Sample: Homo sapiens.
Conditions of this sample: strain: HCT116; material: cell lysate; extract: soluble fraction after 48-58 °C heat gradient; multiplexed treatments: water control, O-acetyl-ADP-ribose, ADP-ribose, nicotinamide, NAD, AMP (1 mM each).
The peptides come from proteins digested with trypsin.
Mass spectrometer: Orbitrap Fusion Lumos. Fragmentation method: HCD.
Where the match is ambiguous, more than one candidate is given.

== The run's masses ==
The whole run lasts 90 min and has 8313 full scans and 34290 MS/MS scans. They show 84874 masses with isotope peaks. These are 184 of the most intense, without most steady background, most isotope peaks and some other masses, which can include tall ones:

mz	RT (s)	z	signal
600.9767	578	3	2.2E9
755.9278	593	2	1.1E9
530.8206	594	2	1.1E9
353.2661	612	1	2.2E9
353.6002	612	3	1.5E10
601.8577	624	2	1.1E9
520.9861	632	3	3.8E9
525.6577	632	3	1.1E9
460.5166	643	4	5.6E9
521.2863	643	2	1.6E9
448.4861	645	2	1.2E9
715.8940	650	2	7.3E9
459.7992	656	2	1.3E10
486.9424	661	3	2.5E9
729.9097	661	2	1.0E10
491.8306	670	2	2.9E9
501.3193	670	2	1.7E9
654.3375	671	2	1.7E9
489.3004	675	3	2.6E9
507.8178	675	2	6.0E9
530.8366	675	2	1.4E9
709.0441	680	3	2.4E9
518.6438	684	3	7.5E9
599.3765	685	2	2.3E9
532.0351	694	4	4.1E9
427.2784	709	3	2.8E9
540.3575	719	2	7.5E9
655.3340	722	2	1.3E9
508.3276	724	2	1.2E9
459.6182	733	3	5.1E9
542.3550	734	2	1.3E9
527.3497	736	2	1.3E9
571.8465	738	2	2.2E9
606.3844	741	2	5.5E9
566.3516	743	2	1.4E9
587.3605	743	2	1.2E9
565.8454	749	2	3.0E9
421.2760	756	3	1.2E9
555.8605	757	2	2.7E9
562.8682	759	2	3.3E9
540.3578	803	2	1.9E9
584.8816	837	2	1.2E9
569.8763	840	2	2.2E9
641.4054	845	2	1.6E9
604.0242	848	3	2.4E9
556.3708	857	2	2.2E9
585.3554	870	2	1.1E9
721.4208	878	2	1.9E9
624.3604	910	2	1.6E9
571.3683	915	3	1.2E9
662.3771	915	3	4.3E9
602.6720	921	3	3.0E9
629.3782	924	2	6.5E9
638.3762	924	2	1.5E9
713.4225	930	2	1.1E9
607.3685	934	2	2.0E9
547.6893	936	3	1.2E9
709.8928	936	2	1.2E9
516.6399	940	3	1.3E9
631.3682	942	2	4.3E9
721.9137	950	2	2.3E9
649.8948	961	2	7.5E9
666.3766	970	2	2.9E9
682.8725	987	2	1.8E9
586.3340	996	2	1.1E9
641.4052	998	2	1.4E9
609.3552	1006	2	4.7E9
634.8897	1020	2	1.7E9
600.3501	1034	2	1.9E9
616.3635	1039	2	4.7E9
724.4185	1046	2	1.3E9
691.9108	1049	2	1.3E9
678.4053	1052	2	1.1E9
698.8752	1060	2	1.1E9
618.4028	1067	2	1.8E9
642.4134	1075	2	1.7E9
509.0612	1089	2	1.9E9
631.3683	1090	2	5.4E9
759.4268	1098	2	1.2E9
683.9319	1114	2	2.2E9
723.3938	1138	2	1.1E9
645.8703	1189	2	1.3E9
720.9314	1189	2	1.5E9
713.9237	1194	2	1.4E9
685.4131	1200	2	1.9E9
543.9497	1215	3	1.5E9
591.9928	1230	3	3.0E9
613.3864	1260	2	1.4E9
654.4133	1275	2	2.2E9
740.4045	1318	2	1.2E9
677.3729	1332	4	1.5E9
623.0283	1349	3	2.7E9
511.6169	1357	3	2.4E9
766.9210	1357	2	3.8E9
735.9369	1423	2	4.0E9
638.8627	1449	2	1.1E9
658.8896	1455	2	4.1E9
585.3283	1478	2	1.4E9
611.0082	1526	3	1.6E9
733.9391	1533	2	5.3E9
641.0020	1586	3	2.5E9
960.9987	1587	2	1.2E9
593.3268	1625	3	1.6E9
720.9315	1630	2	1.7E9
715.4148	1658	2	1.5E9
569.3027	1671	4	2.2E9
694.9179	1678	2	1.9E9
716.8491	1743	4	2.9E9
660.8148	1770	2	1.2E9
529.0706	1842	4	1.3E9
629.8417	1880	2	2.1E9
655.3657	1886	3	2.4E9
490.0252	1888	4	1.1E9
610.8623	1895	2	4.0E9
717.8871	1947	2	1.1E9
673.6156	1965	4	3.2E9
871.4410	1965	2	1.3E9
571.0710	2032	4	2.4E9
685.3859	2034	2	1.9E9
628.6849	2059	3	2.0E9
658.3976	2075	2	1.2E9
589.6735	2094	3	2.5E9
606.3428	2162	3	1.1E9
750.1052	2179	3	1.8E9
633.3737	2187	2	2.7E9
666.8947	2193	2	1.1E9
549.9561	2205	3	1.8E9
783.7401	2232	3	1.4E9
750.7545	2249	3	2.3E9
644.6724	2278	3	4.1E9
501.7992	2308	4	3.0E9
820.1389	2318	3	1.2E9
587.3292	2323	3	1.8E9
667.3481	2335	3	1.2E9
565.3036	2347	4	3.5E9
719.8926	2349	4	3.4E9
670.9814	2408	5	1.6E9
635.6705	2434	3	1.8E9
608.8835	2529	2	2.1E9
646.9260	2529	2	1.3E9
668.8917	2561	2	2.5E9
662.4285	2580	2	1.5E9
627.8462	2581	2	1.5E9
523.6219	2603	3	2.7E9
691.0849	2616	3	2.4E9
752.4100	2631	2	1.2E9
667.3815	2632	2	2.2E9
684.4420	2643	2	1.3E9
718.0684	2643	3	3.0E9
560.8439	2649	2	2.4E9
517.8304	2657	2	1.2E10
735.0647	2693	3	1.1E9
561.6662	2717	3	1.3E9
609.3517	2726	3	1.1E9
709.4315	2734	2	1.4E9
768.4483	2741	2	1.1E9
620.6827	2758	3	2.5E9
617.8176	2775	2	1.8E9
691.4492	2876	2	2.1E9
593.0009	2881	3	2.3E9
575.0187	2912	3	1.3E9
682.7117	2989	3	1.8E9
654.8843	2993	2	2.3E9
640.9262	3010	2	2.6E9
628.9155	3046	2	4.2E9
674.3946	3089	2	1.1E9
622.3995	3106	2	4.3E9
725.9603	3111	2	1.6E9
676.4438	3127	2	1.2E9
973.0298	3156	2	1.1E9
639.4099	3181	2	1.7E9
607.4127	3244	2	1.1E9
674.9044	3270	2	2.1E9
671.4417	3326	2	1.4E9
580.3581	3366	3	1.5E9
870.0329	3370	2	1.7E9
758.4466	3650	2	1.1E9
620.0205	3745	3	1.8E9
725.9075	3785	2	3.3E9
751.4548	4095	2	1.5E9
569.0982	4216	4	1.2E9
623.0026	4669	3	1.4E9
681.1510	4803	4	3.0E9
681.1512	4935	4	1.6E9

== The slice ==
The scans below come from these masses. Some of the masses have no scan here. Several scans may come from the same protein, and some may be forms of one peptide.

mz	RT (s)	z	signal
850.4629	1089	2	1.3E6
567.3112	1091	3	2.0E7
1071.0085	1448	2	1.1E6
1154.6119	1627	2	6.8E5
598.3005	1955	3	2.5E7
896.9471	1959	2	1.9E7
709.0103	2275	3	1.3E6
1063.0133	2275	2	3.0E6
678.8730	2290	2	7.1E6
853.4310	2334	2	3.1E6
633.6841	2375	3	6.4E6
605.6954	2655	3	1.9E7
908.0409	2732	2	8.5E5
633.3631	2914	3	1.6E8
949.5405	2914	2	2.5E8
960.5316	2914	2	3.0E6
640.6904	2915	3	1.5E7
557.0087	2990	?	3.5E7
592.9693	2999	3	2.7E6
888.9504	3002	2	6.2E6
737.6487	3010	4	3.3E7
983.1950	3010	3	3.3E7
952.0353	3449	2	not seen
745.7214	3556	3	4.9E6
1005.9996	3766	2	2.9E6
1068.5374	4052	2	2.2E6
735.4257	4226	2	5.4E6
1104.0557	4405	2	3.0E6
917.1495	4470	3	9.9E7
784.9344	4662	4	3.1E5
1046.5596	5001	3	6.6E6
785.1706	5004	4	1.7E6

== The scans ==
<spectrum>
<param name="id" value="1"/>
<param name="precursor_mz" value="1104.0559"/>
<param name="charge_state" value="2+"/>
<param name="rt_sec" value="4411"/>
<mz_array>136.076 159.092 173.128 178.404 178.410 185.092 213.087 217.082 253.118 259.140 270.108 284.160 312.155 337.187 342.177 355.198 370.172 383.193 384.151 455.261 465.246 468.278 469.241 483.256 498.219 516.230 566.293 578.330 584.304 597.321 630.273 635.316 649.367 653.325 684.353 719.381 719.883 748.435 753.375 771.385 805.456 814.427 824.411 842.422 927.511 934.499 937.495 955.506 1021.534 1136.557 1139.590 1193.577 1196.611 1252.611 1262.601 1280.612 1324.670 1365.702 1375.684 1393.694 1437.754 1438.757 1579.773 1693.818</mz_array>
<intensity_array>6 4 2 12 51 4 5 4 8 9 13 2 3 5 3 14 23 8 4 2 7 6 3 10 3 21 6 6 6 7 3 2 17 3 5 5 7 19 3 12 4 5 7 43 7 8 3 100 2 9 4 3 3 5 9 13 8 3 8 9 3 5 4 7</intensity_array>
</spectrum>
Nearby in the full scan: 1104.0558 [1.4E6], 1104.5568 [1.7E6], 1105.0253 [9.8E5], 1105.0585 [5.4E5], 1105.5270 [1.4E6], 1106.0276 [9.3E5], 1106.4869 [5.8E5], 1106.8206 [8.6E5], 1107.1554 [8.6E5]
Match: (+304.21)-YESSALPSGQLTSLSEYA
Certainty: 0.99
Ion assignments:
136.08 Imm-Y
253.12 y2
355.20 int. LPSG
370.17 int. PSGQ
468.28 b1
483.26 int. PSGQL
584.30 int. PSGQLT
597.32 b2
684.35 b3
753.38 b4-H2O
771.39 b4
814.43 a5
824.41 b5-H2O
842.42 b5
927.51 a6
937.50 b6-H2O
955.51 b6
1139.59 b8
1196.61 b9
1252.61 y12
1324.67 b10
1365.70 y13
1437.75 b11
1438.76 b11 M+1

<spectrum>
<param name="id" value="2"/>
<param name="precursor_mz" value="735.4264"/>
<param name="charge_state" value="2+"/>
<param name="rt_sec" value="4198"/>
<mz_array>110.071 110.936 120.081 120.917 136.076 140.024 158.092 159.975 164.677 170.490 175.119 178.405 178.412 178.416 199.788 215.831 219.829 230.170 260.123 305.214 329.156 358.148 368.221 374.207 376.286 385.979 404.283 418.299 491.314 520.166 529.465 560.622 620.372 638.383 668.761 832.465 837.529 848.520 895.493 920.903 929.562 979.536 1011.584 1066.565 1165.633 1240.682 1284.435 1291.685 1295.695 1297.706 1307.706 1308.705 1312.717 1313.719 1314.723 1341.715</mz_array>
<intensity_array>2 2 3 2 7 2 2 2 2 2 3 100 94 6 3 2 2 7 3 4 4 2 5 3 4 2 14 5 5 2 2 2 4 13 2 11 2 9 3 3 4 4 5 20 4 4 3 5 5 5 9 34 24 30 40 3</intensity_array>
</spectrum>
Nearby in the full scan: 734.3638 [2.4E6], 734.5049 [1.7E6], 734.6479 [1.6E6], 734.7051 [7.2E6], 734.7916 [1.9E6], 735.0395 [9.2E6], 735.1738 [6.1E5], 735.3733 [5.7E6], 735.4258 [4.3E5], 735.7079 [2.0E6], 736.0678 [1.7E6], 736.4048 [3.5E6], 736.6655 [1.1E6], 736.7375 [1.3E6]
Match: (+304.21)-VSFPLYLNGR
Certainty: 0.99
Ion assignments:
120.08 Imm-F
136.08 Imm-Y
158.09 y1-NH3
175.12 y1
305.21 whole tag
329.16 y3-NH3
376.29 a1
404.28 b1
491.31 b2
620.37 b3-H2O
638.38 b3
832.47 y7
848.52 b5
979.54 y8
1011.58 b6
1066.57 y9

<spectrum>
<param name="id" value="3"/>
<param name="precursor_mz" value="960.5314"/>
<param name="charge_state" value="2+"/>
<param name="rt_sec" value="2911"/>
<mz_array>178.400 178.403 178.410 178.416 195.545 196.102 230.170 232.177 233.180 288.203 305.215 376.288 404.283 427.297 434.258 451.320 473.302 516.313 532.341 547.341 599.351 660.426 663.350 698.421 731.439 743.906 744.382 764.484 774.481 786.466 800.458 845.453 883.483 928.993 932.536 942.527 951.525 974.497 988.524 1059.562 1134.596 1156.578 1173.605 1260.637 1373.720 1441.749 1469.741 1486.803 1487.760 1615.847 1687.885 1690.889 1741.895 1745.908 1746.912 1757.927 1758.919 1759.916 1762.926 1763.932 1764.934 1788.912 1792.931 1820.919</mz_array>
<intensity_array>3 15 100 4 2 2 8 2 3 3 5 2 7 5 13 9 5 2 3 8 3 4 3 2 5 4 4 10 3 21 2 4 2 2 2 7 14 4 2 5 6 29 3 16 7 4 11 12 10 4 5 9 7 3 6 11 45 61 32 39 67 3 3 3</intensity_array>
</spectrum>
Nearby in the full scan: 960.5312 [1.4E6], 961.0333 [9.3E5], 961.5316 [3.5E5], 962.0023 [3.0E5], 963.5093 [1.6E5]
Match: (+304.21)-ELISNASDALEK(+304.21) with a sodium ion in place of a proton (+21.982 Da); the site is not settled
Certainty: 0.90
Ion assignments:
305.22 whole tag
434.26 b1
451.32 y1
547.34 b2
660.43 b3
743.91 y11²⁺
764.48 y4
883.48 y5-H2O
932.54 b6
951.53 precursor-H2O²⁺
988.52 y6
1059.56 y7
1156.58 b8
1173.61 y8
1260.64 y9
1373.72 y10
1441.75 a11
1469.74 b11
1486.80 y11

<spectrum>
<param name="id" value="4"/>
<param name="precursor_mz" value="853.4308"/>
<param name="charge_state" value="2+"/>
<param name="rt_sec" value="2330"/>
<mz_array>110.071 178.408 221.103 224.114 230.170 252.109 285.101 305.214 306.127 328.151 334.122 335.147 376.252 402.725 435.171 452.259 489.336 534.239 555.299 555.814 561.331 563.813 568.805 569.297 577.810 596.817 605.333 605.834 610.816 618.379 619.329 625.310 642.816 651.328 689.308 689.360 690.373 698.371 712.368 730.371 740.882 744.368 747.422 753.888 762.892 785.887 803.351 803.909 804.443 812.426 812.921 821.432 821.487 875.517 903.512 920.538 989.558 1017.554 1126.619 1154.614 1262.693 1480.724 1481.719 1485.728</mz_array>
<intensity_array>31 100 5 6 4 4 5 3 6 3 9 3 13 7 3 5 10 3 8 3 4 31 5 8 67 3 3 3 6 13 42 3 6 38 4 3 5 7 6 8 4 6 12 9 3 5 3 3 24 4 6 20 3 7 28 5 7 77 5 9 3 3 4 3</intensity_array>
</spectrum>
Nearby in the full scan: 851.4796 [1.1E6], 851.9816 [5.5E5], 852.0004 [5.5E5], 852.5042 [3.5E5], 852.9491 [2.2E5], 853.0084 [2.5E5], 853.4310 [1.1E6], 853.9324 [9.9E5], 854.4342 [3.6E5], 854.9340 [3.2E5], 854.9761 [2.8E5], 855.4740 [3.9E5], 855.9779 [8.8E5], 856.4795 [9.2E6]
Match: (+304.21)-AIEEGVNHM(+15.99)WTV
Certainty: 0.99
Ion assignments:
110.07 Imm-H
224.11 int. NH-CO
252.11 int. NH
285.10 int. HM(+15.99)
305.21 whole tag
306.13 int. M(+15.99)W-CO
334.12 int. M(+15.99)W
376.25 b1
435.17 int. M(+15.99)WT
489.34 b2
534.24 y4-H2O
568.81 b8-H2O²⁺
569.30 b8-NH3²⁺
577.81 b8²⁺
618.38 b3
625.31 y5-CH4SO
642.82 b9-NH3²⁺
651.33 b9²⁺
689.31 y5
744.37 b10²⁺
747.42 b4
785.89 b11-H2O²⁺
803.35 y6
804.44 b5
821.43 precursor-CH4SO²⁺
875.52 a6
903.51 b6
989.56 a7
1017.55 b7
1126.62 a8
1154.61 b8

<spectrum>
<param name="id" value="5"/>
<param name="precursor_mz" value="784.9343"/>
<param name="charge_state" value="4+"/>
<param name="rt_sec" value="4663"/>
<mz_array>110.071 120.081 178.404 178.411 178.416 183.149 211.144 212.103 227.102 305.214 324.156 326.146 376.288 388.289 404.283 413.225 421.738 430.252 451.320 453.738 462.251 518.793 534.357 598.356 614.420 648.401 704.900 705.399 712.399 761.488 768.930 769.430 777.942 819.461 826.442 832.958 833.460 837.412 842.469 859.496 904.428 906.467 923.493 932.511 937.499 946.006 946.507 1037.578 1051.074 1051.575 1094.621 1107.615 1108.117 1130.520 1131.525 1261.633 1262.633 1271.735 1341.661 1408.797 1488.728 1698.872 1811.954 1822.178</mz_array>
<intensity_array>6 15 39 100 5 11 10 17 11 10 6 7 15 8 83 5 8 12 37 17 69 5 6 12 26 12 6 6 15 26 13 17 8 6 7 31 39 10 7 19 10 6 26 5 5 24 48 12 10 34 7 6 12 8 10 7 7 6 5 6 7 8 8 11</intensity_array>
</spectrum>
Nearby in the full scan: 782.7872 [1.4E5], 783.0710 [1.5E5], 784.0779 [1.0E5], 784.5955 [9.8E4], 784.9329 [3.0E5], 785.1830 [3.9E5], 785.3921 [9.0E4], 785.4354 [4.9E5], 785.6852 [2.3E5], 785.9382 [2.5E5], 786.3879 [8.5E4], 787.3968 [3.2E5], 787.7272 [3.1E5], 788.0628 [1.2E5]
Match: (+304.21)-VPLFPENGLHQQPEPLLPNNM(+15.99)K(+304.21)
Certainty: 0.99
Ion assignments:
110.07 Imm-H
120.08 Imm-F
183.15 int. PL-CO
211.14 int. PL
212.10 int. PN
227.10 int. PE
305.21 whole tag
324.16 int. PEP
326.15 int. PNN
376.29 a1
404.28 b1
430.25 y5-CH4SO²⁺
451.32 y1
453.74 y5-NH3²⁺
462.25 y5²⁺
518.79 y6²⁺
534.36 y2-CH4SO
598.36 y2
614.42 b3
648.40 y3-CH4SO
704.90 b10²⁺
705.40 b10²⁺ M+1
712.40 y3
761.49 b4
768.93 b11²⁺
769.43 b11²⁺ M+1
826.44 y4
832.96 b12²⁺
833.46 b12²⁺ M+1
859.50 y5-CH4SO
906.47 y5-NH3
923.49 y5
937.50 b14-NH3²⁺
946.01 b14²⁺
946.51 b14²⁺ M+1
1051.07 b16²⁺
1107.62 b17²⁺
1108.12 b17²⁺ M+1
1271.74 b9
1408.80 b10

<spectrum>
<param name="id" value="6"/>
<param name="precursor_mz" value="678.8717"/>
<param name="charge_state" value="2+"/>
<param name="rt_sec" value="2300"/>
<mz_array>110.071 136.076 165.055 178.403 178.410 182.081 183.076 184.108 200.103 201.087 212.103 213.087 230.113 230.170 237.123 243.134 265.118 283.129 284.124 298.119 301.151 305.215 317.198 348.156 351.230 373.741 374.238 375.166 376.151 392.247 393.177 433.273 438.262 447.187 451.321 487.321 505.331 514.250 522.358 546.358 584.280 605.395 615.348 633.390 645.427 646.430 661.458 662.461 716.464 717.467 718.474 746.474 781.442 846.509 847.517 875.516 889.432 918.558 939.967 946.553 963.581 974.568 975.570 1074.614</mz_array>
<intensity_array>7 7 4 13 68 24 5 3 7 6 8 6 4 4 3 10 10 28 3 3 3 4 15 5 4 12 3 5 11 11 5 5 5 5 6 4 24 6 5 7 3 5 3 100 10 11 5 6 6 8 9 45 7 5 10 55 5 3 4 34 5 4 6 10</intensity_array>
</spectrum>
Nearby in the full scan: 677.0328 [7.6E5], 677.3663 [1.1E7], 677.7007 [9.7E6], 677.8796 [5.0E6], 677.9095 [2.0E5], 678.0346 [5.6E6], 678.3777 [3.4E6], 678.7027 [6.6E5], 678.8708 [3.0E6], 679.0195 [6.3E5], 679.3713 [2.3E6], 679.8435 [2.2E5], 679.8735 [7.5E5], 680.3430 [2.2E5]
Match: (+304.21)-SLQLEAQTY
Certainty: 0.99
Ion assignments:
136.08 Imm-Y
182.08 y1
183.08 int. EA-H2O
200.10 int. AQ
201.09 int. EA
212.10 int. QT-H2O
230.11 int. QT
243.13 int. LE
265.12 y2-H2O
283.13 y2
301.15 int. AQT
305.22 whole tag
392.25 b1
393.18 y3-H2O
487.32 b2-H2O
505.33 b2
605.40 a3
633.39 b3
718.47 a4
746.47 b4
847.52 a5
875.52 b5
918.56 a6
946.55 b6
1074.61 b7

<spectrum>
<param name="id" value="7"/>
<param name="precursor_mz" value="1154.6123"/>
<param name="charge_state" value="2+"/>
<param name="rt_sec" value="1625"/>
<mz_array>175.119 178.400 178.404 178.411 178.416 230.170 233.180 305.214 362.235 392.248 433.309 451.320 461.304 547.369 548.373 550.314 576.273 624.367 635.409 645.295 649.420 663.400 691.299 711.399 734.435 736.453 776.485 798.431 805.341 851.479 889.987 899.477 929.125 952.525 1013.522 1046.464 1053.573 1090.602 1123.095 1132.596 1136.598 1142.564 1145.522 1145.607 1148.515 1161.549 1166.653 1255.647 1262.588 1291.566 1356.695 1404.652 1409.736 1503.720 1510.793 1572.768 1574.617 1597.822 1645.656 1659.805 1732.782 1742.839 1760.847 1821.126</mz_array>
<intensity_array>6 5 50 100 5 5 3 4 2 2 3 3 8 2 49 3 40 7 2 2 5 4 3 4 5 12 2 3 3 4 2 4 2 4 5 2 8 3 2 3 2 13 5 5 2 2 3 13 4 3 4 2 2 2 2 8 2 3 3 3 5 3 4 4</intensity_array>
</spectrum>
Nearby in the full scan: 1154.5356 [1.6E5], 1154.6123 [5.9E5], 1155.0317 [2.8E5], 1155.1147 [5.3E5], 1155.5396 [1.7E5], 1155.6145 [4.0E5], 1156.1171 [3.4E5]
Match: (+304.21)-GVYSSTNELTTDSTPK(+304.21)
Certainty: 0.99
Ion assignments:
305.21 whole tag
362.24 b1
433.31 a2
451.32 y1
461.30 b2
548.37 y2
624.37 b3
649.42 y3
711.40 b4
736.45 y4
798.43 b5
851.48 y5
899.48 b6
952.53 y6
1013.52 b7
1053.57 y7
1142.56 b8
1145.61 precursor-H2O²⁺
1166.65 y8
1255.65 b9
1356.70 b10
1409.74 y10
1510.79 y11
1572.77 b12
1597.82 y12
1659.81 b13
1742.84 b14-H2O
1760.85 b14

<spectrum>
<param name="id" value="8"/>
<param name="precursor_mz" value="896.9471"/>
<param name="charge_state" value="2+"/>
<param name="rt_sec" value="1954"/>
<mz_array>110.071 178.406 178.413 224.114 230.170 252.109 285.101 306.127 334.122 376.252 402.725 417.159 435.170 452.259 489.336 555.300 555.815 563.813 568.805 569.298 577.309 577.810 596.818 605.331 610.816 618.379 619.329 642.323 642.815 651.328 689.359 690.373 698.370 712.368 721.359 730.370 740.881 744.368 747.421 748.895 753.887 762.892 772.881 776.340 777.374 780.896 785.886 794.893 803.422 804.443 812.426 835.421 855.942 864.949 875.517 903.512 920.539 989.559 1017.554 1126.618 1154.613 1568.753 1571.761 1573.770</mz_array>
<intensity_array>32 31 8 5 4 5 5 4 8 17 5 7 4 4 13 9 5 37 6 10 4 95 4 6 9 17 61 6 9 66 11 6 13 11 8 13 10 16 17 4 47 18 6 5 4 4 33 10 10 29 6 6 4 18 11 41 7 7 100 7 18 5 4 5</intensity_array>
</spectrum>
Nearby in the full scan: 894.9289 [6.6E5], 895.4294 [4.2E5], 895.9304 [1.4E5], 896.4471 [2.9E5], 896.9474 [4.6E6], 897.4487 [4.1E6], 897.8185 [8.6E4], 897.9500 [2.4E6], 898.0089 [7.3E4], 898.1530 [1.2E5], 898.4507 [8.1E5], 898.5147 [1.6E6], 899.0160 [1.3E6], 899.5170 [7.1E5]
Against scan 4, the neutral mass is about 87.03 Da heavier. Recurring here: scan 4's b4, b5, b6, b7, b8, b8²⁺, b9²⁺ and b10²⁺. Shifted by that mass: that scan's y5 to 776.34 (y6 here).
Match: (+304.21)-AIEEGVNHM(+15.99)WTVS
Certainty: 0.99
Ion assignments:
110.07 Imm-H
224.11 int. NH-CO
252.11 int. NH
285.10 int. HM(+15.99)
306.13 int. M(+15.99)W-CO
334.12 int. M(+15.99)W
376.25 b1
417.16 int. M(+15.99)WT-H2O
435.17 int. M(+15.99)WT
489.34 b2
568.81 b8-H2O²⁺
569.30 b8-NH3²⁺
577.81 b8²⁺
618.38 b3
642.32 b9-H2O²⁺
642.82 b9-NH3²⁺
651.33 b9²⁺
744.37 b10²⁺
747.42 b4
776.34 y6
785.89 b11-H2O²⁺
794.89 b11²⁺
804.44 b5
835.42 b12-H2O²⁺
864.95 precursor-CH4SO²⁺
875.52 a6
903.51 b6
989.56 a7
1017.55 b7
1126.62 a8
1154.61 b8
1571.76 b11-NH3

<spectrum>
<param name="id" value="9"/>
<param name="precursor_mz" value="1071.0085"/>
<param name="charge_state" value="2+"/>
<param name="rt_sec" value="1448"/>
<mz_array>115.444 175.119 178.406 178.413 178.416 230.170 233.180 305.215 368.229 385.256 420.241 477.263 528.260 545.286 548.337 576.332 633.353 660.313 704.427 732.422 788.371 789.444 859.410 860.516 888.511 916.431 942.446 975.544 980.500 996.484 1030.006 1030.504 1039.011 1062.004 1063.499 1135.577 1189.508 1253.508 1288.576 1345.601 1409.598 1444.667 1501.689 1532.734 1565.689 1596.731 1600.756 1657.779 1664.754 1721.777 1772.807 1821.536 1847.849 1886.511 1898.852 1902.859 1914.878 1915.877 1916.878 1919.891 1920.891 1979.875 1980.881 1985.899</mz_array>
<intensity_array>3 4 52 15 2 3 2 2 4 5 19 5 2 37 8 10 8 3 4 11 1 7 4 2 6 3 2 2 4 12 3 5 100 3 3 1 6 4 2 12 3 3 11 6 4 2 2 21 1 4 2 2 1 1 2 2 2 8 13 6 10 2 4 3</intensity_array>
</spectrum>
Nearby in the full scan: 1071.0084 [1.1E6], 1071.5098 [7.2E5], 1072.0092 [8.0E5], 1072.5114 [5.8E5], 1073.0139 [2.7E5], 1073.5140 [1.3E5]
Match: (+304.21)-DGVGVGVSC(+57.02)M(+15.99)AQDC(+57.02)PLR
Certainty: 0.99
Ion assignments:
175.12 y1
305.22 whole tag
368.23 y3-NH3
385.26 y3
420.24 b1
477.26 b2
528.26 y4-NH3
545.29 y4
548.34 a3
576.33 b3
633.35 b4
660.31 y5
704.43 a5
732.42 b5
788.37 y6
789.44 b6
859.41 y7
860.52 a7
888.51 b7
942.45 y8-CH4SO
975.54 b8
1039.01 precursor-CH4SO²⁺
1062.00 precursor-H2O²⁺
1135.58 b9
1189.51 y10-CH4SO
1253.51 y10
1288.58 y11-CH4SO
1345.60 y12-CH4SO
1409.60 y12
1444.67 y13-CH4SO
1501.69 y14-CH4SO
1532.73 b13-CH4SO
1565.69 y14
1596.73 b13
1600.76 y15-CH4SO
1657.78 y16-CH4SO
1664.75 y15
1721.78 y16

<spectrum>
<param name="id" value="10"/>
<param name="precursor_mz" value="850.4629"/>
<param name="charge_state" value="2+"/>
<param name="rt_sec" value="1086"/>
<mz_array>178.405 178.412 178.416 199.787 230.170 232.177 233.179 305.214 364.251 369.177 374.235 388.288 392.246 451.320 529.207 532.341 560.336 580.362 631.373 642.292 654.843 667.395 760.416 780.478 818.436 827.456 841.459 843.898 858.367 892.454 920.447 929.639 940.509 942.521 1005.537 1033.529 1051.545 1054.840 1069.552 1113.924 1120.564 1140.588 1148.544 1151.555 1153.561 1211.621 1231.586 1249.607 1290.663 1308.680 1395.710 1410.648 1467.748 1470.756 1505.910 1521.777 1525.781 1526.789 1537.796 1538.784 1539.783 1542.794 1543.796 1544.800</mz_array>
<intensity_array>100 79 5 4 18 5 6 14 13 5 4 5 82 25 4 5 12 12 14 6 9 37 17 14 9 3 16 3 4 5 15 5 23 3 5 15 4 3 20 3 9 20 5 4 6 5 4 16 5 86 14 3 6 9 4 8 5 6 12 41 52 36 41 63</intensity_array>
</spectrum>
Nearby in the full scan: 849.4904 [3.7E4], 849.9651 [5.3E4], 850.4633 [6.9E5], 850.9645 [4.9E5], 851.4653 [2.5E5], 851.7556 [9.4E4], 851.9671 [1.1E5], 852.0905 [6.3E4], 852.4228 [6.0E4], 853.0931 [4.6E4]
Match: (+304.21)-SPAAEC(+57.02)LSEK(+304.21)
Certainty: 0.99
Ion assignments:
305.21 whole tag
364.25 a1
369.18 int. PAAE
392.25 b1
451.32 y1
529.21 int. PAAEC(+57.02)
532.34 a3
560.34 b3
580.36 y2
631.37 b4
642.29 int. PAAEC(+57.02)L
654.84 y9²⁺
667.40 y3
760.42 b5
780.48 y4
841.46 precursor-H2O²⁺
892.45 a6
920.45 b6
940.51 y5
1005.54 a7
1033.53 b7
1051.55 y6-H2O
1069.55 y6
1120.56 b8
1140.59 y7
1211.62 y8
1231.59 b9-H2O
1249.61 b9
1290.66 y9-H2O
1308.68 y9

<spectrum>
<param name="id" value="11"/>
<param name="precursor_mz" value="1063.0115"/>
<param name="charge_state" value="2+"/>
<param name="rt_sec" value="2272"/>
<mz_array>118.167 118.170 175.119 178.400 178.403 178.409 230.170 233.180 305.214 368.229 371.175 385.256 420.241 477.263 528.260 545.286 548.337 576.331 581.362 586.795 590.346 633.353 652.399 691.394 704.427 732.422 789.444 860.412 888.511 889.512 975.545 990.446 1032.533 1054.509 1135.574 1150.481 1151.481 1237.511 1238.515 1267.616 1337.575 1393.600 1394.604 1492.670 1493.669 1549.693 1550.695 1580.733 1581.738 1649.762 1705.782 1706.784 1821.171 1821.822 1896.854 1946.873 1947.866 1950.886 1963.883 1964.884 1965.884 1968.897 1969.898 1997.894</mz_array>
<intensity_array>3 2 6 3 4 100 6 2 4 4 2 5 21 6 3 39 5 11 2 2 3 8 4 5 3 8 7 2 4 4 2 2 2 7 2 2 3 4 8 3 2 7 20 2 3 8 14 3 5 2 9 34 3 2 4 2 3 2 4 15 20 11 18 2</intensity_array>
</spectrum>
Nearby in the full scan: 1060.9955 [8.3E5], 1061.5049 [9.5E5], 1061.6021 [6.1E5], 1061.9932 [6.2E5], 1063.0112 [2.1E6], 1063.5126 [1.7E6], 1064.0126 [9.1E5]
Against scan 9, this peptide measures about 15.99 Da lighter. Shared peaks include scan 9's b5, b6, b7, b8, b9, y1, y3 and y4. Shifted by that mass: scan 9's b13 to 1580.73, y10 to 1237.51, y12 to 1393.60, y14 to 1549.69, y16 to 1705.78.
Match: (+304.21)-DGVGVGVSC(+57.02)MAQDC(+57.02)PLR
Certainty: 0.99
Ion assignments:
175.12 y1
305.21 whole tag
368.23 y3-NH3
371.18 int. C(+57.02)PL
385.26 y3
420.24 b1
477.26 b2
528.26 y4-NH3
545.29 y4
548.34 a3
576.33 b3
633.35 b4
704.43 a5
732.42 b5
789.44 b6
888.51 b7
889.51 b7 M+1
975.55 b8
990.45 y8
1135.57 b9
1150.48 y9
1237.51 y10
1393.60 y12
1492.67 y13
1549.69 y14
1550.70 y14 M+1
1580.73 b13
1581.74 b13 M+1
1705.78 y16

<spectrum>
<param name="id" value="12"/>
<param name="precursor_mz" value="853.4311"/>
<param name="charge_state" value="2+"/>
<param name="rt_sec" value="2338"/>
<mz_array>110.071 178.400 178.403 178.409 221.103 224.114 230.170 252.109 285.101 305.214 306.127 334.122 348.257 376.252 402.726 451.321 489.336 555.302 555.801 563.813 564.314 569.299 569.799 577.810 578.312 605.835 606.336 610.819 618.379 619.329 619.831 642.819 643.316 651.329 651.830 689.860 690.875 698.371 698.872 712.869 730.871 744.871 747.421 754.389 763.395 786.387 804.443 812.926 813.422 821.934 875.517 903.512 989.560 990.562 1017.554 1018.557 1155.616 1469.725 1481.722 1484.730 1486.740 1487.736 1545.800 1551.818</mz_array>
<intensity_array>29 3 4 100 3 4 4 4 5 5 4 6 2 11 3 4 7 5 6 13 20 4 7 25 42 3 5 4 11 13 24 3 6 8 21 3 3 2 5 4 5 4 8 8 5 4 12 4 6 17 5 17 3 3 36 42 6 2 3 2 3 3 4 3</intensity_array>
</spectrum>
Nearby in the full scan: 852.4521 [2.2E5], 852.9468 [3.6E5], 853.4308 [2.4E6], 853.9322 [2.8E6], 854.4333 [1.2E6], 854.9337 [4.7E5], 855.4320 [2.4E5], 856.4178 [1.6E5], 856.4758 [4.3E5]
Same precursor as scan 4 and at about the same time. The peaks in common include scan 4's b2, b3, b4, b5, b6, b7, b8²⁺ and b9²⁺.
Match: (+304.21)-AIEEGVNHM(+15.99)WTV
Certainty: 0.99
Ion assignments:
110.07 Imm-H
305.21 whole tag
348.26 a1
376.25 b1
489.34 b2
569.30 b8-NH3²⁺
577.81 b8²⁺
618.38 b3
642.82 b9-NH3²⁺
651.33 b9²⁺
747.42 b4
804.44 b5
875.52 a6
903.51 b6
989.56 a7
990.56 a7 M+1
1017.55 b7
1018.56 b7 M+1
1469.73 b10-H2O
1487.74 b10

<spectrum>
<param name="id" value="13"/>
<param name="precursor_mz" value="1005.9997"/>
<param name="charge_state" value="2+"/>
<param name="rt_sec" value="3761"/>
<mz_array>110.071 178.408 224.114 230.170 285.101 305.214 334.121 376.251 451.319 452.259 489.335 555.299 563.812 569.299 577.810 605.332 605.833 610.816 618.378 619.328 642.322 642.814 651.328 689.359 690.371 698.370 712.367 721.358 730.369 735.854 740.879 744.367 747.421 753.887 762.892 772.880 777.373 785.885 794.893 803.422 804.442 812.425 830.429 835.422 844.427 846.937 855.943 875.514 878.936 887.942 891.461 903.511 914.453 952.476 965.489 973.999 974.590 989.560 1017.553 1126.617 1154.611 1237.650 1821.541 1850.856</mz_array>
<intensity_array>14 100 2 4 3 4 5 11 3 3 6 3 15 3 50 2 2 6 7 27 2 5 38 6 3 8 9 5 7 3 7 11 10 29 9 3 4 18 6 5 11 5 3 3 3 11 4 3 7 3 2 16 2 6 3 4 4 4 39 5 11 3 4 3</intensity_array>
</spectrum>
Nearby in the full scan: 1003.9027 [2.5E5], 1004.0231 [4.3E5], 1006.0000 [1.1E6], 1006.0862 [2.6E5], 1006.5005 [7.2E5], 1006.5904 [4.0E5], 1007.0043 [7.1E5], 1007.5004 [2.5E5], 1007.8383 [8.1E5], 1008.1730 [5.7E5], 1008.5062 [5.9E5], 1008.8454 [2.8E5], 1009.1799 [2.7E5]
Relative to scan 8, this peptide measures about 218.11 Da heavier. The peaks in common include scan 8's b5, b6, b7, b8, b8²⁺, b9²⁺, b10²⁺ and b11²⁺.
Match: (+304.21)-AIEEGVNHM(+15.99)WTVSAF
Certainty: 0.99
Ion assignments:
110.07 Imm-H
285.10 int. HM(+15.99)
305.21 whole tag
334.12 int. M(+15.99)W
376.25 b1
489.34 b2
569.30 b8-NH3²⁺
577.81 b8²⁺
618.38 b3
642.32 b9-H2O²⁺
642.81 b9-NH3²⁺
651.33 b9²⁺
735.85 b10-NH3²⁺
744.37 b10²⁺
747.42 b4
785.89 b11-H2O²⁺
794.89 b11²⁺
804.44 b5
835.42 b12-H2O²⁺
844.43 b12²⁺
875.51 a6
878.94 b13-H2O²⁺
887.94 b13²⁺
903.51 b6
914.45 b14-H2O²⁺
974.00 precursor-CH4SO²⁺
989.56 a7
1017.55 b7
1126.62 a8
1154.61 b8
1237.65 b9-CH4SO

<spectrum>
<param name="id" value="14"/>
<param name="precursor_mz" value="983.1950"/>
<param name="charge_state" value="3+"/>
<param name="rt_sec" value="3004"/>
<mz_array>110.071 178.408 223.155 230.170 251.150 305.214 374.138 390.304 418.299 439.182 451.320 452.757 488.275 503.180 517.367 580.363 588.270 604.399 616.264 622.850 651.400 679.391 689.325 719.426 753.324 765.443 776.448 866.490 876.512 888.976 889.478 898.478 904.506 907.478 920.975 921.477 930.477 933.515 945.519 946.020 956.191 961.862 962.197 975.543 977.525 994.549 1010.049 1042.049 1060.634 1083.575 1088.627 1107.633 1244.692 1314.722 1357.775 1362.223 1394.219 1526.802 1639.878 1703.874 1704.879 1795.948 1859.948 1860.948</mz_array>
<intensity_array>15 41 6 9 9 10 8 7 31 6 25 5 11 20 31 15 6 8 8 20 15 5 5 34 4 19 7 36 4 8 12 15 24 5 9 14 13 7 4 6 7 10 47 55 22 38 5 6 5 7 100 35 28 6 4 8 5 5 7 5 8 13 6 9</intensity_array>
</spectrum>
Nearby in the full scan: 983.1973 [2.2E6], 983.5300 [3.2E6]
Match: (+304.21)-LVSDGQALPEM(+15.99)EIHLQTNAEK(+304.21)
Certainty: 0.99
Ion assignments:
110.07 Imm-H
223.16 int. IH-CO
251.15 int. IH
305.21 whole tag
374.14 int. PEM(+15.99)
390.30 a1
418.30 b1
451.32 y1
503.18 int. PEM(+15.99)E
517.37 b2
580.36 y2
604.40 b3
616.26 int. PEM(+15.99)EI
622.85 y8²⁺
651.40 y3
679.39 y9²⁺
719.43 b4
753.32 int. PEM(+15.99)EIH
765.44 y4
776.45 b5
866.49 y5
876.51 a6
898.48 y13-CH4SO²⁺
904.51 b6
920.98 b14²⁺
921.48 y13-H2O²⁺
930.48 y13²⁺
961.86 precursor-CH4SO³⁺
975.54 b7
977.53 b15²⁺
994.55 y6
1060.63 a8
1088.63 b8
1107.63 y7
1244.69 y8
1314.72 b10
1357.78 y9
1526.80 b12-CH4SO
1639.88 b13-CH4SO
1703.87 b13
1704.88 b13 M+1
1795.95 y13-CH4SO
1859.95 y13
1860.95 y13 M+1

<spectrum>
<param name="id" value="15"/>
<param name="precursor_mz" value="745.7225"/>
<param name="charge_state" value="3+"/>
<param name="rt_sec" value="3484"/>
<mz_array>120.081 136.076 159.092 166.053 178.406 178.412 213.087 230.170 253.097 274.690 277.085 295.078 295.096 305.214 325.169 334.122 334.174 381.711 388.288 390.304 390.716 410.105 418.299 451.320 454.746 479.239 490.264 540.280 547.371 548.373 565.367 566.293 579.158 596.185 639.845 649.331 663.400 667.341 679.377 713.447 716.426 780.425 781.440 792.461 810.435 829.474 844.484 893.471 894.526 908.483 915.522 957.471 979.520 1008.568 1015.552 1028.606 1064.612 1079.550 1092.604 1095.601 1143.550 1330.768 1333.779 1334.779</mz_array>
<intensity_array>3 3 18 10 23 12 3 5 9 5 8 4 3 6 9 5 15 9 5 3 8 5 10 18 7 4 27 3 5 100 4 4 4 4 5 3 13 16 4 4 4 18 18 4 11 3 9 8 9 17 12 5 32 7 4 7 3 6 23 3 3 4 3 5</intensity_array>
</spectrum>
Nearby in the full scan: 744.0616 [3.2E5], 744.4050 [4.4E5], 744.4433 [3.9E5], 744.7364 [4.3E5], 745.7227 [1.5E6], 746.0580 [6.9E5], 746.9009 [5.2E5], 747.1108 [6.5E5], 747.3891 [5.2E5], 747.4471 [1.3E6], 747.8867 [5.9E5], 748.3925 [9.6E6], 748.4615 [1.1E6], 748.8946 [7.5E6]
Match: (+304.21)-M(+15.99)NTLQAIWMM(+31.99)DPK(+304.21)
Certainty: 0.50
Alternatives: (+304.21)-M(+15.99)NTLQAIWM(+31.99)MDPK(+304.21) (0.35)
These differ only in where the modification sits.
Ion assignments under the best match:
159.09 Imm-W
213.09 int. DP
274.69 y2²⁺
295.08 int. MM(+31.99)
305.21 whole tag
410.11 int. MM(+31.99)D
451.32 y1
479.24 y5²⁺
548.37 y2
566.29 b2
596.19 int. WMM(+31.99)D
649.33 b3-H2O
663.40 y3
667.34 b3
716.43 b4-CH4SO
780.43 b4
844.48 b5-CH4SO
908.48 b5
915.52 b6-CH4SO
957.47 y5
979.52 b6
1028.61 b7-CH4SO
1064.61 a7
1092.60 b7
1143.55 y6

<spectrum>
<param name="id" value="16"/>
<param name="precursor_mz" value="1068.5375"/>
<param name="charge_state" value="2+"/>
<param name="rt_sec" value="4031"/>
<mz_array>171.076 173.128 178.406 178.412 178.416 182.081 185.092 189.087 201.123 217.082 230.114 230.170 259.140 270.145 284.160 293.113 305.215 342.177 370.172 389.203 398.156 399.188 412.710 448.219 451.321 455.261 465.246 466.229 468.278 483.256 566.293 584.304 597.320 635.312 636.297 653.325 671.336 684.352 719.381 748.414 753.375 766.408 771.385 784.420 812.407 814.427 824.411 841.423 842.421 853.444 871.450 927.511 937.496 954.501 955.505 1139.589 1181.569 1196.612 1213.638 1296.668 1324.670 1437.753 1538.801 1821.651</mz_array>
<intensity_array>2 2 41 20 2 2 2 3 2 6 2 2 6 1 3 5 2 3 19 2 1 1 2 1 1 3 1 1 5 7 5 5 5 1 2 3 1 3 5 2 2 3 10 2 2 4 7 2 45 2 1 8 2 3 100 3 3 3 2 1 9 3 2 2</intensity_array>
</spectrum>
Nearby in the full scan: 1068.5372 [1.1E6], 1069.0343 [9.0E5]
Against scan 1, the neutral mass is about 71.04 Da lighter. The peaks in common include that scan's b3, b4, b5, b6, b8, b9, b10 and b11. Moved by the same mass: that scan's y2 to 182.08 (y1 here), y12 to 1181.57 (y11 here).
Match: (+304.21)-YESSALPSGQLTSLSEY
Certainty: 0.99
Ion assignments:
171.08 int. TS-H2O
173.13 int. SL-CO
182.08 y1
185.09 int. PS
189.09 int. TS
201.12 int. SL
217.08 int. ES
293.11 y2-H2O
305.22 whole tag
370.17 int. PSGQ
389.20 int. TSLS
398.16 y3
468.28 b1
483.26 int. PSGQL
584.30 int. PSGQLT
597.32 b2
684.35 b3
753.38 b4-H2O
771.39 b4
812.41 y7
814.43 a5
824.41 b5-H2O
842.42 b5
927.51 a6
937.50 b6-H2O
955.51 b6
1139.59 b8
1181.57 y11
1196.61 b9
1296.67 a10
1324.67 b10
1437.75 b11
1538.80 b12

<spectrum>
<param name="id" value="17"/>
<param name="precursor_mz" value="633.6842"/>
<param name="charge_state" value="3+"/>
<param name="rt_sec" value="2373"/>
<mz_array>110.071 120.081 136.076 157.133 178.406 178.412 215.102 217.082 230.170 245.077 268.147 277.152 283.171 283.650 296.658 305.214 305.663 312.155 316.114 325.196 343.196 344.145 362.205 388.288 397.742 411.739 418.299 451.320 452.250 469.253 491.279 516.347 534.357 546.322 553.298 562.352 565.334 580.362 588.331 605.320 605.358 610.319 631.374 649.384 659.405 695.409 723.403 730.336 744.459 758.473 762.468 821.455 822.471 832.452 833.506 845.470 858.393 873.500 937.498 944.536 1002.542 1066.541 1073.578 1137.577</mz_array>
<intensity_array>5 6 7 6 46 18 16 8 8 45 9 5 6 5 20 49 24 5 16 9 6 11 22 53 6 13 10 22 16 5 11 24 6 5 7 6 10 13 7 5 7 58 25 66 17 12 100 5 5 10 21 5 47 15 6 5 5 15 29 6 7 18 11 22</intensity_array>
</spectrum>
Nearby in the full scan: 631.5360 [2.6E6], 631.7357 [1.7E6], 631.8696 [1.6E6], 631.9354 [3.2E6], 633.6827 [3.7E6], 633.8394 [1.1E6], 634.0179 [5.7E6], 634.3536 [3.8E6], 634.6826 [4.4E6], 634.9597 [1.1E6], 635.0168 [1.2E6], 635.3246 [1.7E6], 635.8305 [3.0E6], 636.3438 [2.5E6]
Match: (+304.21)-GEPPFLASSEEK(+304.21)
Certainty: 0.90
Ion assignments:
120.08 Imm-F
305.21 whole tag
451.32 y1
491.28 b2
562.35 y2-H2O
580.36 y2
588.33 b3
832.45 b5

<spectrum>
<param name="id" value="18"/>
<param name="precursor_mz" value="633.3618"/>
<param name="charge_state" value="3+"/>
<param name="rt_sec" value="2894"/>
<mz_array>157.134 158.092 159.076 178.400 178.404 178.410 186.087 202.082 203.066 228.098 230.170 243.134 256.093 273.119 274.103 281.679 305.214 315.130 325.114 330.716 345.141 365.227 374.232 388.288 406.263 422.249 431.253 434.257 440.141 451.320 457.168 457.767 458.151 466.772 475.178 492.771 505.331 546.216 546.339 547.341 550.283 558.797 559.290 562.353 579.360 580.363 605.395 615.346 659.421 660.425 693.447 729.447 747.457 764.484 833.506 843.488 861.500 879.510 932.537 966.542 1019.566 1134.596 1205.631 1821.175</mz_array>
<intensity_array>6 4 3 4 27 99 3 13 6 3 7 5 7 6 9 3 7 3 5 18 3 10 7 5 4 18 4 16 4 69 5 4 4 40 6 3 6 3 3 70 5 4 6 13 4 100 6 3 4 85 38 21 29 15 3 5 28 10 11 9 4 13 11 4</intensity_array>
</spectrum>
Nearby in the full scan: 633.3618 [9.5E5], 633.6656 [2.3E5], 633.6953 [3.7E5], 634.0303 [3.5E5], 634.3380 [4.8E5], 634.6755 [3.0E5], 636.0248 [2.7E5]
Relative to scan 3, this peptide measures about 21.98 Da lighter. Shared peaks include that scan's b1, b2, b3, b6, y1 and y4. Shifted by that mass: scan 3's b8 to 1134.60, y6 to 966.54.
Match: (+304.21)-ELISNASDALEK(+304.21)
Certainty: 0.99
Ion assignments:
158.09 int. NA-CO
159.08 int. AS
186.09 int. NA
202.08 int. SN
203.07 int. SD
243.13 int. LE
256.09 int. ASD-H2O
273.12 int. SNA
274.10 int. ASD
281.68 y2-H2O²⁺
305.21 whole tag
345.14 int. ASDA
374.23 y4-NH3²⁺
406.26 a1
431.25 y5-H2O²⁺
434.26 b1
451.32 y1
547.34 b2
562.35 y2-H2O
580.36 y2
660.43 b3
693.45 y3
729.45 b4-H2O
747.46 b4
764.48 y4
833.51 a5
843.49 b5-H2O
861.50 b5
879.51 y5
932.54 b6
966.54 y6
1019.57 b7
1134.60 b8
1205.63 b9

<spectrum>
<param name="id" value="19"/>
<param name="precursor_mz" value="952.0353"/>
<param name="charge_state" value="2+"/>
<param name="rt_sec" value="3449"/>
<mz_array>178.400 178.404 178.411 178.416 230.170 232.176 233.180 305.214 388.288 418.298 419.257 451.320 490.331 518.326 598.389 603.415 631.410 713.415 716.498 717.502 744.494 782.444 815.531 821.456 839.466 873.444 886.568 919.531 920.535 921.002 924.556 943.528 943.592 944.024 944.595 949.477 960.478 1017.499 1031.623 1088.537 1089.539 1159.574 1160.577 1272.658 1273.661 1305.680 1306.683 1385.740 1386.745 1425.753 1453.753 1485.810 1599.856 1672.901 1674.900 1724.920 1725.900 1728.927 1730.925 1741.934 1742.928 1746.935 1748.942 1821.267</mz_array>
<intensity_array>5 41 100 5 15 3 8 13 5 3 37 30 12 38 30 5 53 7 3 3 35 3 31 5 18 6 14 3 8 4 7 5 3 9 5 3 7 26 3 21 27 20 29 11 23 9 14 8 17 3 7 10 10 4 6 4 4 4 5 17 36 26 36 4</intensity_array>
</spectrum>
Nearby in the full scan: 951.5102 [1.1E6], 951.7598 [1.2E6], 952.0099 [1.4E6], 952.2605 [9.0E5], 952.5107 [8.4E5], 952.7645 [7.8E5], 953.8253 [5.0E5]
Match: (+304.21)-NVLLAAGSC(+57.02)DFK(+304.21)
Certainty: 0.99
Ion assignments:
305.21 whole tag
419.26 b1
451.32 y1
490.33 a2
518.33 b2
598.39 y2
603.42 a3
631.41 b3
713.42 y3
716.50 a4
744.49 b4
815.53 b5
873.44 y4
886.57 b6
943.53 precursor-NH3²⁺
943.59 b7
944.02 precursor-NH3²⁺ M+1
960.48 y5
1017.50 y6
1088.54 y7
1089.54 y7 M+1
1159.57 y8
1160.58 y8 M+1
1272.66 y9
1305.68 b10
1306.68 b10 M+1
1385.74 y10

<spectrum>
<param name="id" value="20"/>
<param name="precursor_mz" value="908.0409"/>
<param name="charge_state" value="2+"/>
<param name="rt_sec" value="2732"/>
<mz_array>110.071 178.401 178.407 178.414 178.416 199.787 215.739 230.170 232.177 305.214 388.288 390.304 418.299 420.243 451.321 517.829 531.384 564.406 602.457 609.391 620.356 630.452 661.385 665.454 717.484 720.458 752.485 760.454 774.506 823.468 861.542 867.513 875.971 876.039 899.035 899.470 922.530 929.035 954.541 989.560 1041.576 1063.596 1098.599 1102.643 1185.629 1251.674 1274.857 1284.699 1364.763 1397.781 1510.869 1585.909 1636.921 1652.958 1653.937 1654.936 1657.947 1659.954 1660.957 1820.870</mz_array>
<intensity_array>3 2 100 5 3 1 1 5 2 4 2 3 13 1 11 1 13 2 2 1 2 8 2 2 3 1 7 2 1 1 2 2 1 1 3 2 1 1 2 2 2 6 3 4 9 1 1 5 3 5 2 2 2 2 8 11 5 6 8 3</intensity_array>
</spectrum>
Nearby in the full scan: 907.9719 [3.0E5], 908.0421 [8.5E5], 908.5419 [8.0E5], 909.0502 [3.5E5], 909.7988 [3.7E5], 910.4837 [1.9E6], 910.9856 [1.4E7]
Match: (+304.21)-LLVSGSSDSTLK(+304.21)
Certainty: 0.99
Ion assignments:
305.21 whole tag
390.30 a1
418.30 b1
451.32 y1
531.38 b2
564.41 y2
602.46 a3
630.45 b3
665.45 y3
717.48 b4
752.49 y4
774.51 b5
861.54 b6
867.51 y5
899.04 precursor-H2O²⁺
954.54 y6
1041.58 y7
1063.60 b8
1098.60 y8
1185.63 y9
1251.67 b10
1284.70 y10
1364.76 b11
1397.78 y11

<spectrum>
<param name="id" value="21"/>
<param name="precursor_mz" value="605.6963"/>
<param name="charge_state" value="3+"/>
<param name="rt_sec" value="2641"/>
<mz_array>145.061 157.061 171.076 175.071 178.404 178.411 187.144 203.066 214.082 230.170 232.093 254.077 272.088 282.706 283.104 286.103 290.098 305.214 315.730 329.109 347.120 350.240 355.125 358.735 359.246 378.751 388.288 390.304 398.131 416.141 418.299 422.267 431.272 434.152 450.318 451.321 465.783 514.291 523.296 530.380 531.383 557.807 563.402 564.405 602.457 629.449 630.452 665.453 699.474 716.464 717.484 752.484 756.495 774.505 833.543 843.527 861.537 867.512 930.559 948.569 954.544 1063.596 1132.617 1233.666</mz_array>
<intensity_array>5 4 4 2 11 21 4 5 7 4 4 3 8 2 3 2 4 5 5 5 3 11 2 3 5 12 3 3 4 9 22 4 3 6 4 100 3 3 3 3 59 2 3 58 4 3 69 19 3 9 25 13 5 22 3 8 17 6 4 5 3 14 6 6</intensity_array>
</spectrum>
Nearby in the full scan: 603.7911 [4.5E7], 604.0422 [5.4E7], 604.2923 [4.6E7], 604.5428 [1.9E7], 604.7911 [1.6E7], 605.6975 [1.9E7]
The same neutral mass as scan 20, in a different charge state, but 2 min earlier. Recurring here: scan 20's b6, b8, y1, y2, y3, y4, y5 and y6.
Match: (+304.21)-LLVSGSSDSTLK(+304.21)
Certainty: 0.99
Ion assignments:
145.06 int. SG
157.06 int. SS-H2O
175.07 int. SS
203.07 int. SD
214.08 int. SGS-H2O
232.09 int. SGS
272.09 int. SSD-H2O
282.71 y2²⁺
290.10 int. SSD
305.21 whole tag
347.12 int. GSSD
390.30 a1
418.30 b1
451.32 y1
531.38 b2
564.41 y2
602.46 a3
630.45 b3
665.45 y3
699.47 b4-H2O
717.48 b4
752.48 y4
756.50 b5-H2O
774.51 b5
833.54 a6
843.53 b6-H2O
861.54 b6
867.51 y5
930.56 b7-H2O
948.57 b7
954.54 y6
1063.60 b8
1132.62 b9-H2O
1233.67 b10-H2O

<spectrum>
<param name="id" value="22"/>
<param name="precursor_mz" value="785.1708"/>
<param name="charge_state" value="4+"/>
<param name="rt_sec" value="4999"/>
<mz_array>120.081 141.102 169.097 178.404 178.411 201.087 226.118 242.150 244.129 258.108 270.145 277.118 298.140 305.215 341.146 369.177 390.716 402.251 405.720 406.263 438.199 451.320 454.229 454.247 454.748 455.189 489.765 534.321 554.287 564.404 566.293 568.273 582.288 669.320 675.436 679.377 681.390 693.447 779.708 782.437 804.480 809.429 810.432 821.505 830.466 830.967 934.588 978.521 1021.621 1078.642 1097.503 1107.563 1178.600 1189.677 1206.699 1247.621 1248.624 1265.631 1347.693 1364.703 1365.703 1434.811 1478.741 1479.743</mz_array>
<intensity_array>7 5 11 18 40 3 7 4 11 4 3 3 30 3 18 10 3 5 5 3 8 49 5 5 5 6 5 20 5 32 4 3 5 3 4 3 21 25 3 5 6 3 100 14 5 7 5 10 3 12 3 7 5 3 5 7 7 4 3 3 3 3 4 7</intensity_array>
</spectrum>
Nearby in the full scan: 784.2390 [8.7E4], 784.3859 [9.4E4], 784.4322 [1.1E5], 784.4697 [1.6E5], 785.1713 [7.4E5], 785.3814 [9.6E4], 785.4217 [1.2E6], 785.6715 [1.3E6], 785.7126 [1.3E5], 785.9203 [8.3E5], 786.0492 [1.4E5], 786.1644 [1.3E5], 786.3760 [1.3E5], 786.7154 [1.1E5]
Match: (+304.21)-TGAFEPAEASVNPQDLQGSLQELK(+304.21)
Certainty: 0.99
Ion assignments:
120.08 Imm-F
141.10 int. PA-CO
169.10 int. PA
201.09 int. AE
226.12 int. PQ
242.15 int. LQ
258.11 int. QE
277.12 int. FE
298.14 int. EPA
305.22 whole tag
341.15 int. PQD
369.18 int. PAEA
402.25 y4-H2O²⁺
406.26 b1
451.32 y1
454.23 int. PQDL
455.19 int. NPQD
534.32 b3
564.40 y2
582.29 int. PQDLQ
675.44 y3-H2O
681.39 b4
693.45 y3
782.44 a5
804.48 y4-NH3
810.43 b5
821.51 y4
830.47 y12²⁺
830.97 y12²⁺ M+1
934.59 y5
978.52 b7
1021.62 y6
1078.64 y7
1107.56 b8
1178.60 b9
1189.68 y8-NH3
1206.70 y8
1247.62 b10-H2O
1248.62 b10-H2O M+1
1265.63 b10
1364.70 b11
1365.70 b11 M+1
1434.81 y10
1478.74 b12
1479.74 b12 M+1

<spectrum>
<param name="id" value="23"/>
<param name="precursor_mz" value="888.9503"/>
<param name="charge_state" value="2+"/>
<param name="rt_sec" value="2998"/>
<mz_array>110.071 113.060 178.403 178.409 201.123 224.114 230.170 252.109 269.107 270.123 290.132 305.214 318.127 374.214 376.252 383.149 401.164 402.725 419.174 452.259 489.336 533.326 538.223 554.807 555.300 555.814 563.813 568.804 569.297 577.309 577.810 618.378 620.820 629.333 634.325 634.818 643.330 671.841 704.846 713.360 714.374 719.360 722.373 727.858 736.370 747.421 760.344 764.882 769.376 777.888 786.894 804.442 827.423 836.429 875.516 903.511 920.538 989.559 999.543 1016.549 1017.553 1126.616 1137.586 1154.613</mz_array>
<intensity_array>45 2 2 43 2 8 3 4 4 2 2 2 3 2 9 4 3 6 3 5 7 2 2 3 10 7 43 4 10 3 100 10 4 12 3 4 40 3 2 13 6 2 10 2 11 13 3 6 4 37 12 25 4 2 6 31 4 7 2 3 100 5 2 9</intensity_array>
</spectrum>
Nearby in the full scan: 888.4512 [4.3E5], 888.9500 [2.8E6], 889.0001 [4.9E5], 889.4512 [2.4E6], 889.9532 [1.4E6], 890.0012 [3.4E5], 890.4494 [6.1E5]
Relative to scan 8, the neutral mass is about 15.99 Da lighter. The peaks in common include that scan's b2, b3, b4, b5, b6, b7, b8 and b8²⁺. Moved by the same mass, divided by the ion's charge: scan 8's b9²⁺ to 643.33, b10²⁺ to 736.37, b11²⁺ to 786.89, y6 to 760.34.
Match: (+304.21)-AIEEGVNHMWTVS
Certainty: 0.99
Ion assignments:
110.07 Imm-H
201.12 int. TV
224.11 int. NH-CO
252.11 int. NH
269.11 int. HM
290.13 int. MW-CO
305.21 whole tag
318.13 int. MW
376.25 b1
383.15 int. NHM
401.16 int. MWT-H2O
419.17 int. MWT
489.34 b2
568.80 b8-H2O²⁺
569.30 b8-NH3²⁺
577.81 b8²⁺
618.38 b3
634.33 b9-H2O²⁺
634.82 b9-NH3²⁺
643.33 b9²⁺
727.86 b10-NH3²⁺
736.37 b10²⁺
747.42 b4
760.34 y6
777.89 b11-H2O²⁺
786.89 b11²⁺
804.44 b5
827.42 b12-H2O²⁺
836.43 b12²⁺
875.52 a6
903.51 b6
989.56 a7
999.54 b7-H2O
1017.55 b7
1126.62 a8
1137.59 b8-NH3
1154.61 b8

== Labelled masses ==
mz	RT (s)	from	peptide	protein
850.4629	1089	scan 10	(+304.21)-SPAAEC(+57.02)LSEK(+304.21)	TRAP1
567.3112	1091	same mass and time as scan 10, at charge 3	(+304.21)-SPAAEC(+57.02)LSEK(+304.21)	TRAP1
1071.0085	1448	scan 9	(+304.21)-DGVGVGVSC(+57.02)M(+15.99)AQDC(+57.02)PLR	ARIH2
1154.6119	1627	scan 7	(+304.21)-GVYSSTNELTTDSTPK(+304.21)	N4BP1
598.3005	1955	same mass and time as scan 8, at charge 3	(+304.21)-AIEEGVNHM(+15.99)WTVS	GNPDA1 (or a close relative)
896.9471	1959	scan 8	(+304.21)-AIEEGVNHM(+15.99)WTVS	GNPDA1 (or a close relative)
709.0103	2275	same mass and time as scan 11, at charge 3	(+304.21)-DGVGVGVSC(+57.02)MAQDC(+57.02)PLR	ARIH2
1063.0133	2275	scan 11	(+304.21)-DGVGVGVSC(+57.02)MAQDC(+57.02)PLR	ARIH2
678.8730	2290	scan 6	(+304.21)-SLQLEAQTY	ARIH2
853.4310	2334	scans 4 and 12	(+304.21)-AIEEGVNHM(+15.99)WTV	GNPDA1 (or a close relative)
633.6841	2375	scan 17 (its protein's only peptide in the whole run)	(+304.21)-GEPPFLASSEEK(+304.21)	STK33 (rests on one peptide)
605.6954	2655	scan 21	(+304.21)-LLVSGSSDSTLK(+304.21)	NLE1
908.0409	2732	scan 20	(+304.21)-LLVSGSSDSTLK(+304.21)	NLE1
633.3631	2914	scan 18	(+304.21)-ELISNASDALEK(+304.21)	TRAP1
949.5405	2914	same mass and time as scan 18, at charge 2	(+304.21)-ELISNASDALEK(+304.21)	TRAP1
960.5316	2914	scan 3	(+304.21)-ELISNASDALEK(+304.21) + a sodium ion in place of a proton (+21.982 Da) (site open)	TRAP1
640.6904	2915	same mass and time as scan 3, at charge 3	(+304.21)-ELISNASDALEK(+304.21) and a sodium ion in place of a proton (+21.982 Da), position not fixed by the fragments	TRAP1
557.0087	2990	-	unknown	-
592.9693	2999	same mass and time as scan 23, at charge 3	(+304.21)-AIEEGVNHMWTVS	GNPDA1 (or a close relative)
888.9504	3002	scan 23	(+304.21)-AIEEGVNHMWTVS	GNPDA1 (or a close relative)
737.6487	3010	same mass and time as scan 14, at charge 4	(+304.21)-LVSDGQALPEM(+15.99)EIHLQTNAEK(+304.21)	TRAP1
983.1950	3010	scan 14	(+304.21)-LVSDGQALPEM(+15.99)EIHLQTNAEK(+304.21)	TRAP1
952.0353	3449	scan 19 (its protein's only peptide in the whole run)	(+304.21)-NVLLAAGSC(+57.02)DFK(+304.21)	ARPC1A (or a close relative) (rests on one peptide)
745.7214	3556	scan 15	(+304.21)-M(+15.99)NTLQAIWMM(+31.99)DPK(+304.21) (site uncertain)	TRAP1
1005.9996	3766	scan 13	(+304.21)-AIEEGVNHM(+15.99)WTVSAF	GNPDA1 (or a close relative)
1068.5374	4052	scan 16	(+304.21)-YESSALPSGQLTSLSEY	TRAP1
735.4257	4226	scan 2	(+304.21)-VSFPLYLNGR	TRAP1
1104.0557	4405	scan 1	(+304.21)-YESSALPSGQLTSLSEYA	TRAP1
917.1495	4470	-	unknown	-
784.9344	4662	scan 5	(+304.21)-VPLFPENGLHQQPEPLLPNNM(+15.99)K(+304.21)	N4BP1
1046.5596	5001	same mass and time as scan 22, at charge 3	(+304.21)-TGAFEPAEASVNPQDLQGSLQELK(+304.21)	NLE1
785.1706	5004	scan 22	(+304.21)-TGAFEPAEASVNPQDLQGSLQELK(+304.21)	NLE1

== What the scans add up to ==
- Scans 1, 2, 3, 10, 14, 15, 16 and 18: 7 peptides of Heat shock protein 75 kDa, mitochondrial (TRAP1, Q12931). These scans cover residues 115-126, 131-151, 281-290, 292-304, 470-487 and 568-577 of its 704 residues.
- Scans 4, 8, 12, 13 and 23: 3 peptides of Glucosamine-6-phosphate deaminase 1 (GNPDA1, P46926). These scans cover residues 215-229 of its 289 residues. Each could also come from a close relative.
- Scans 5 and 7: 2 peptides of NEDD4-binding protein 1 (N4BP1, O75113). These scans cover residues 413-428 and 518-539 of its 896 residues.
- Scans 6, 9 and 11: 2 peptides of E3 ubiquitin-protein ligase ARIH2 (ARIH2, O95376). These scans cover residues 175-191 and 378-386 of its 493 residues.
- Scans 20, 21 and 22: 2 peptides of Notchless protein homolog 1 (NLE1, Q9NVX2). These scans cover residues 303-326 and 428-439 of its 485 residues.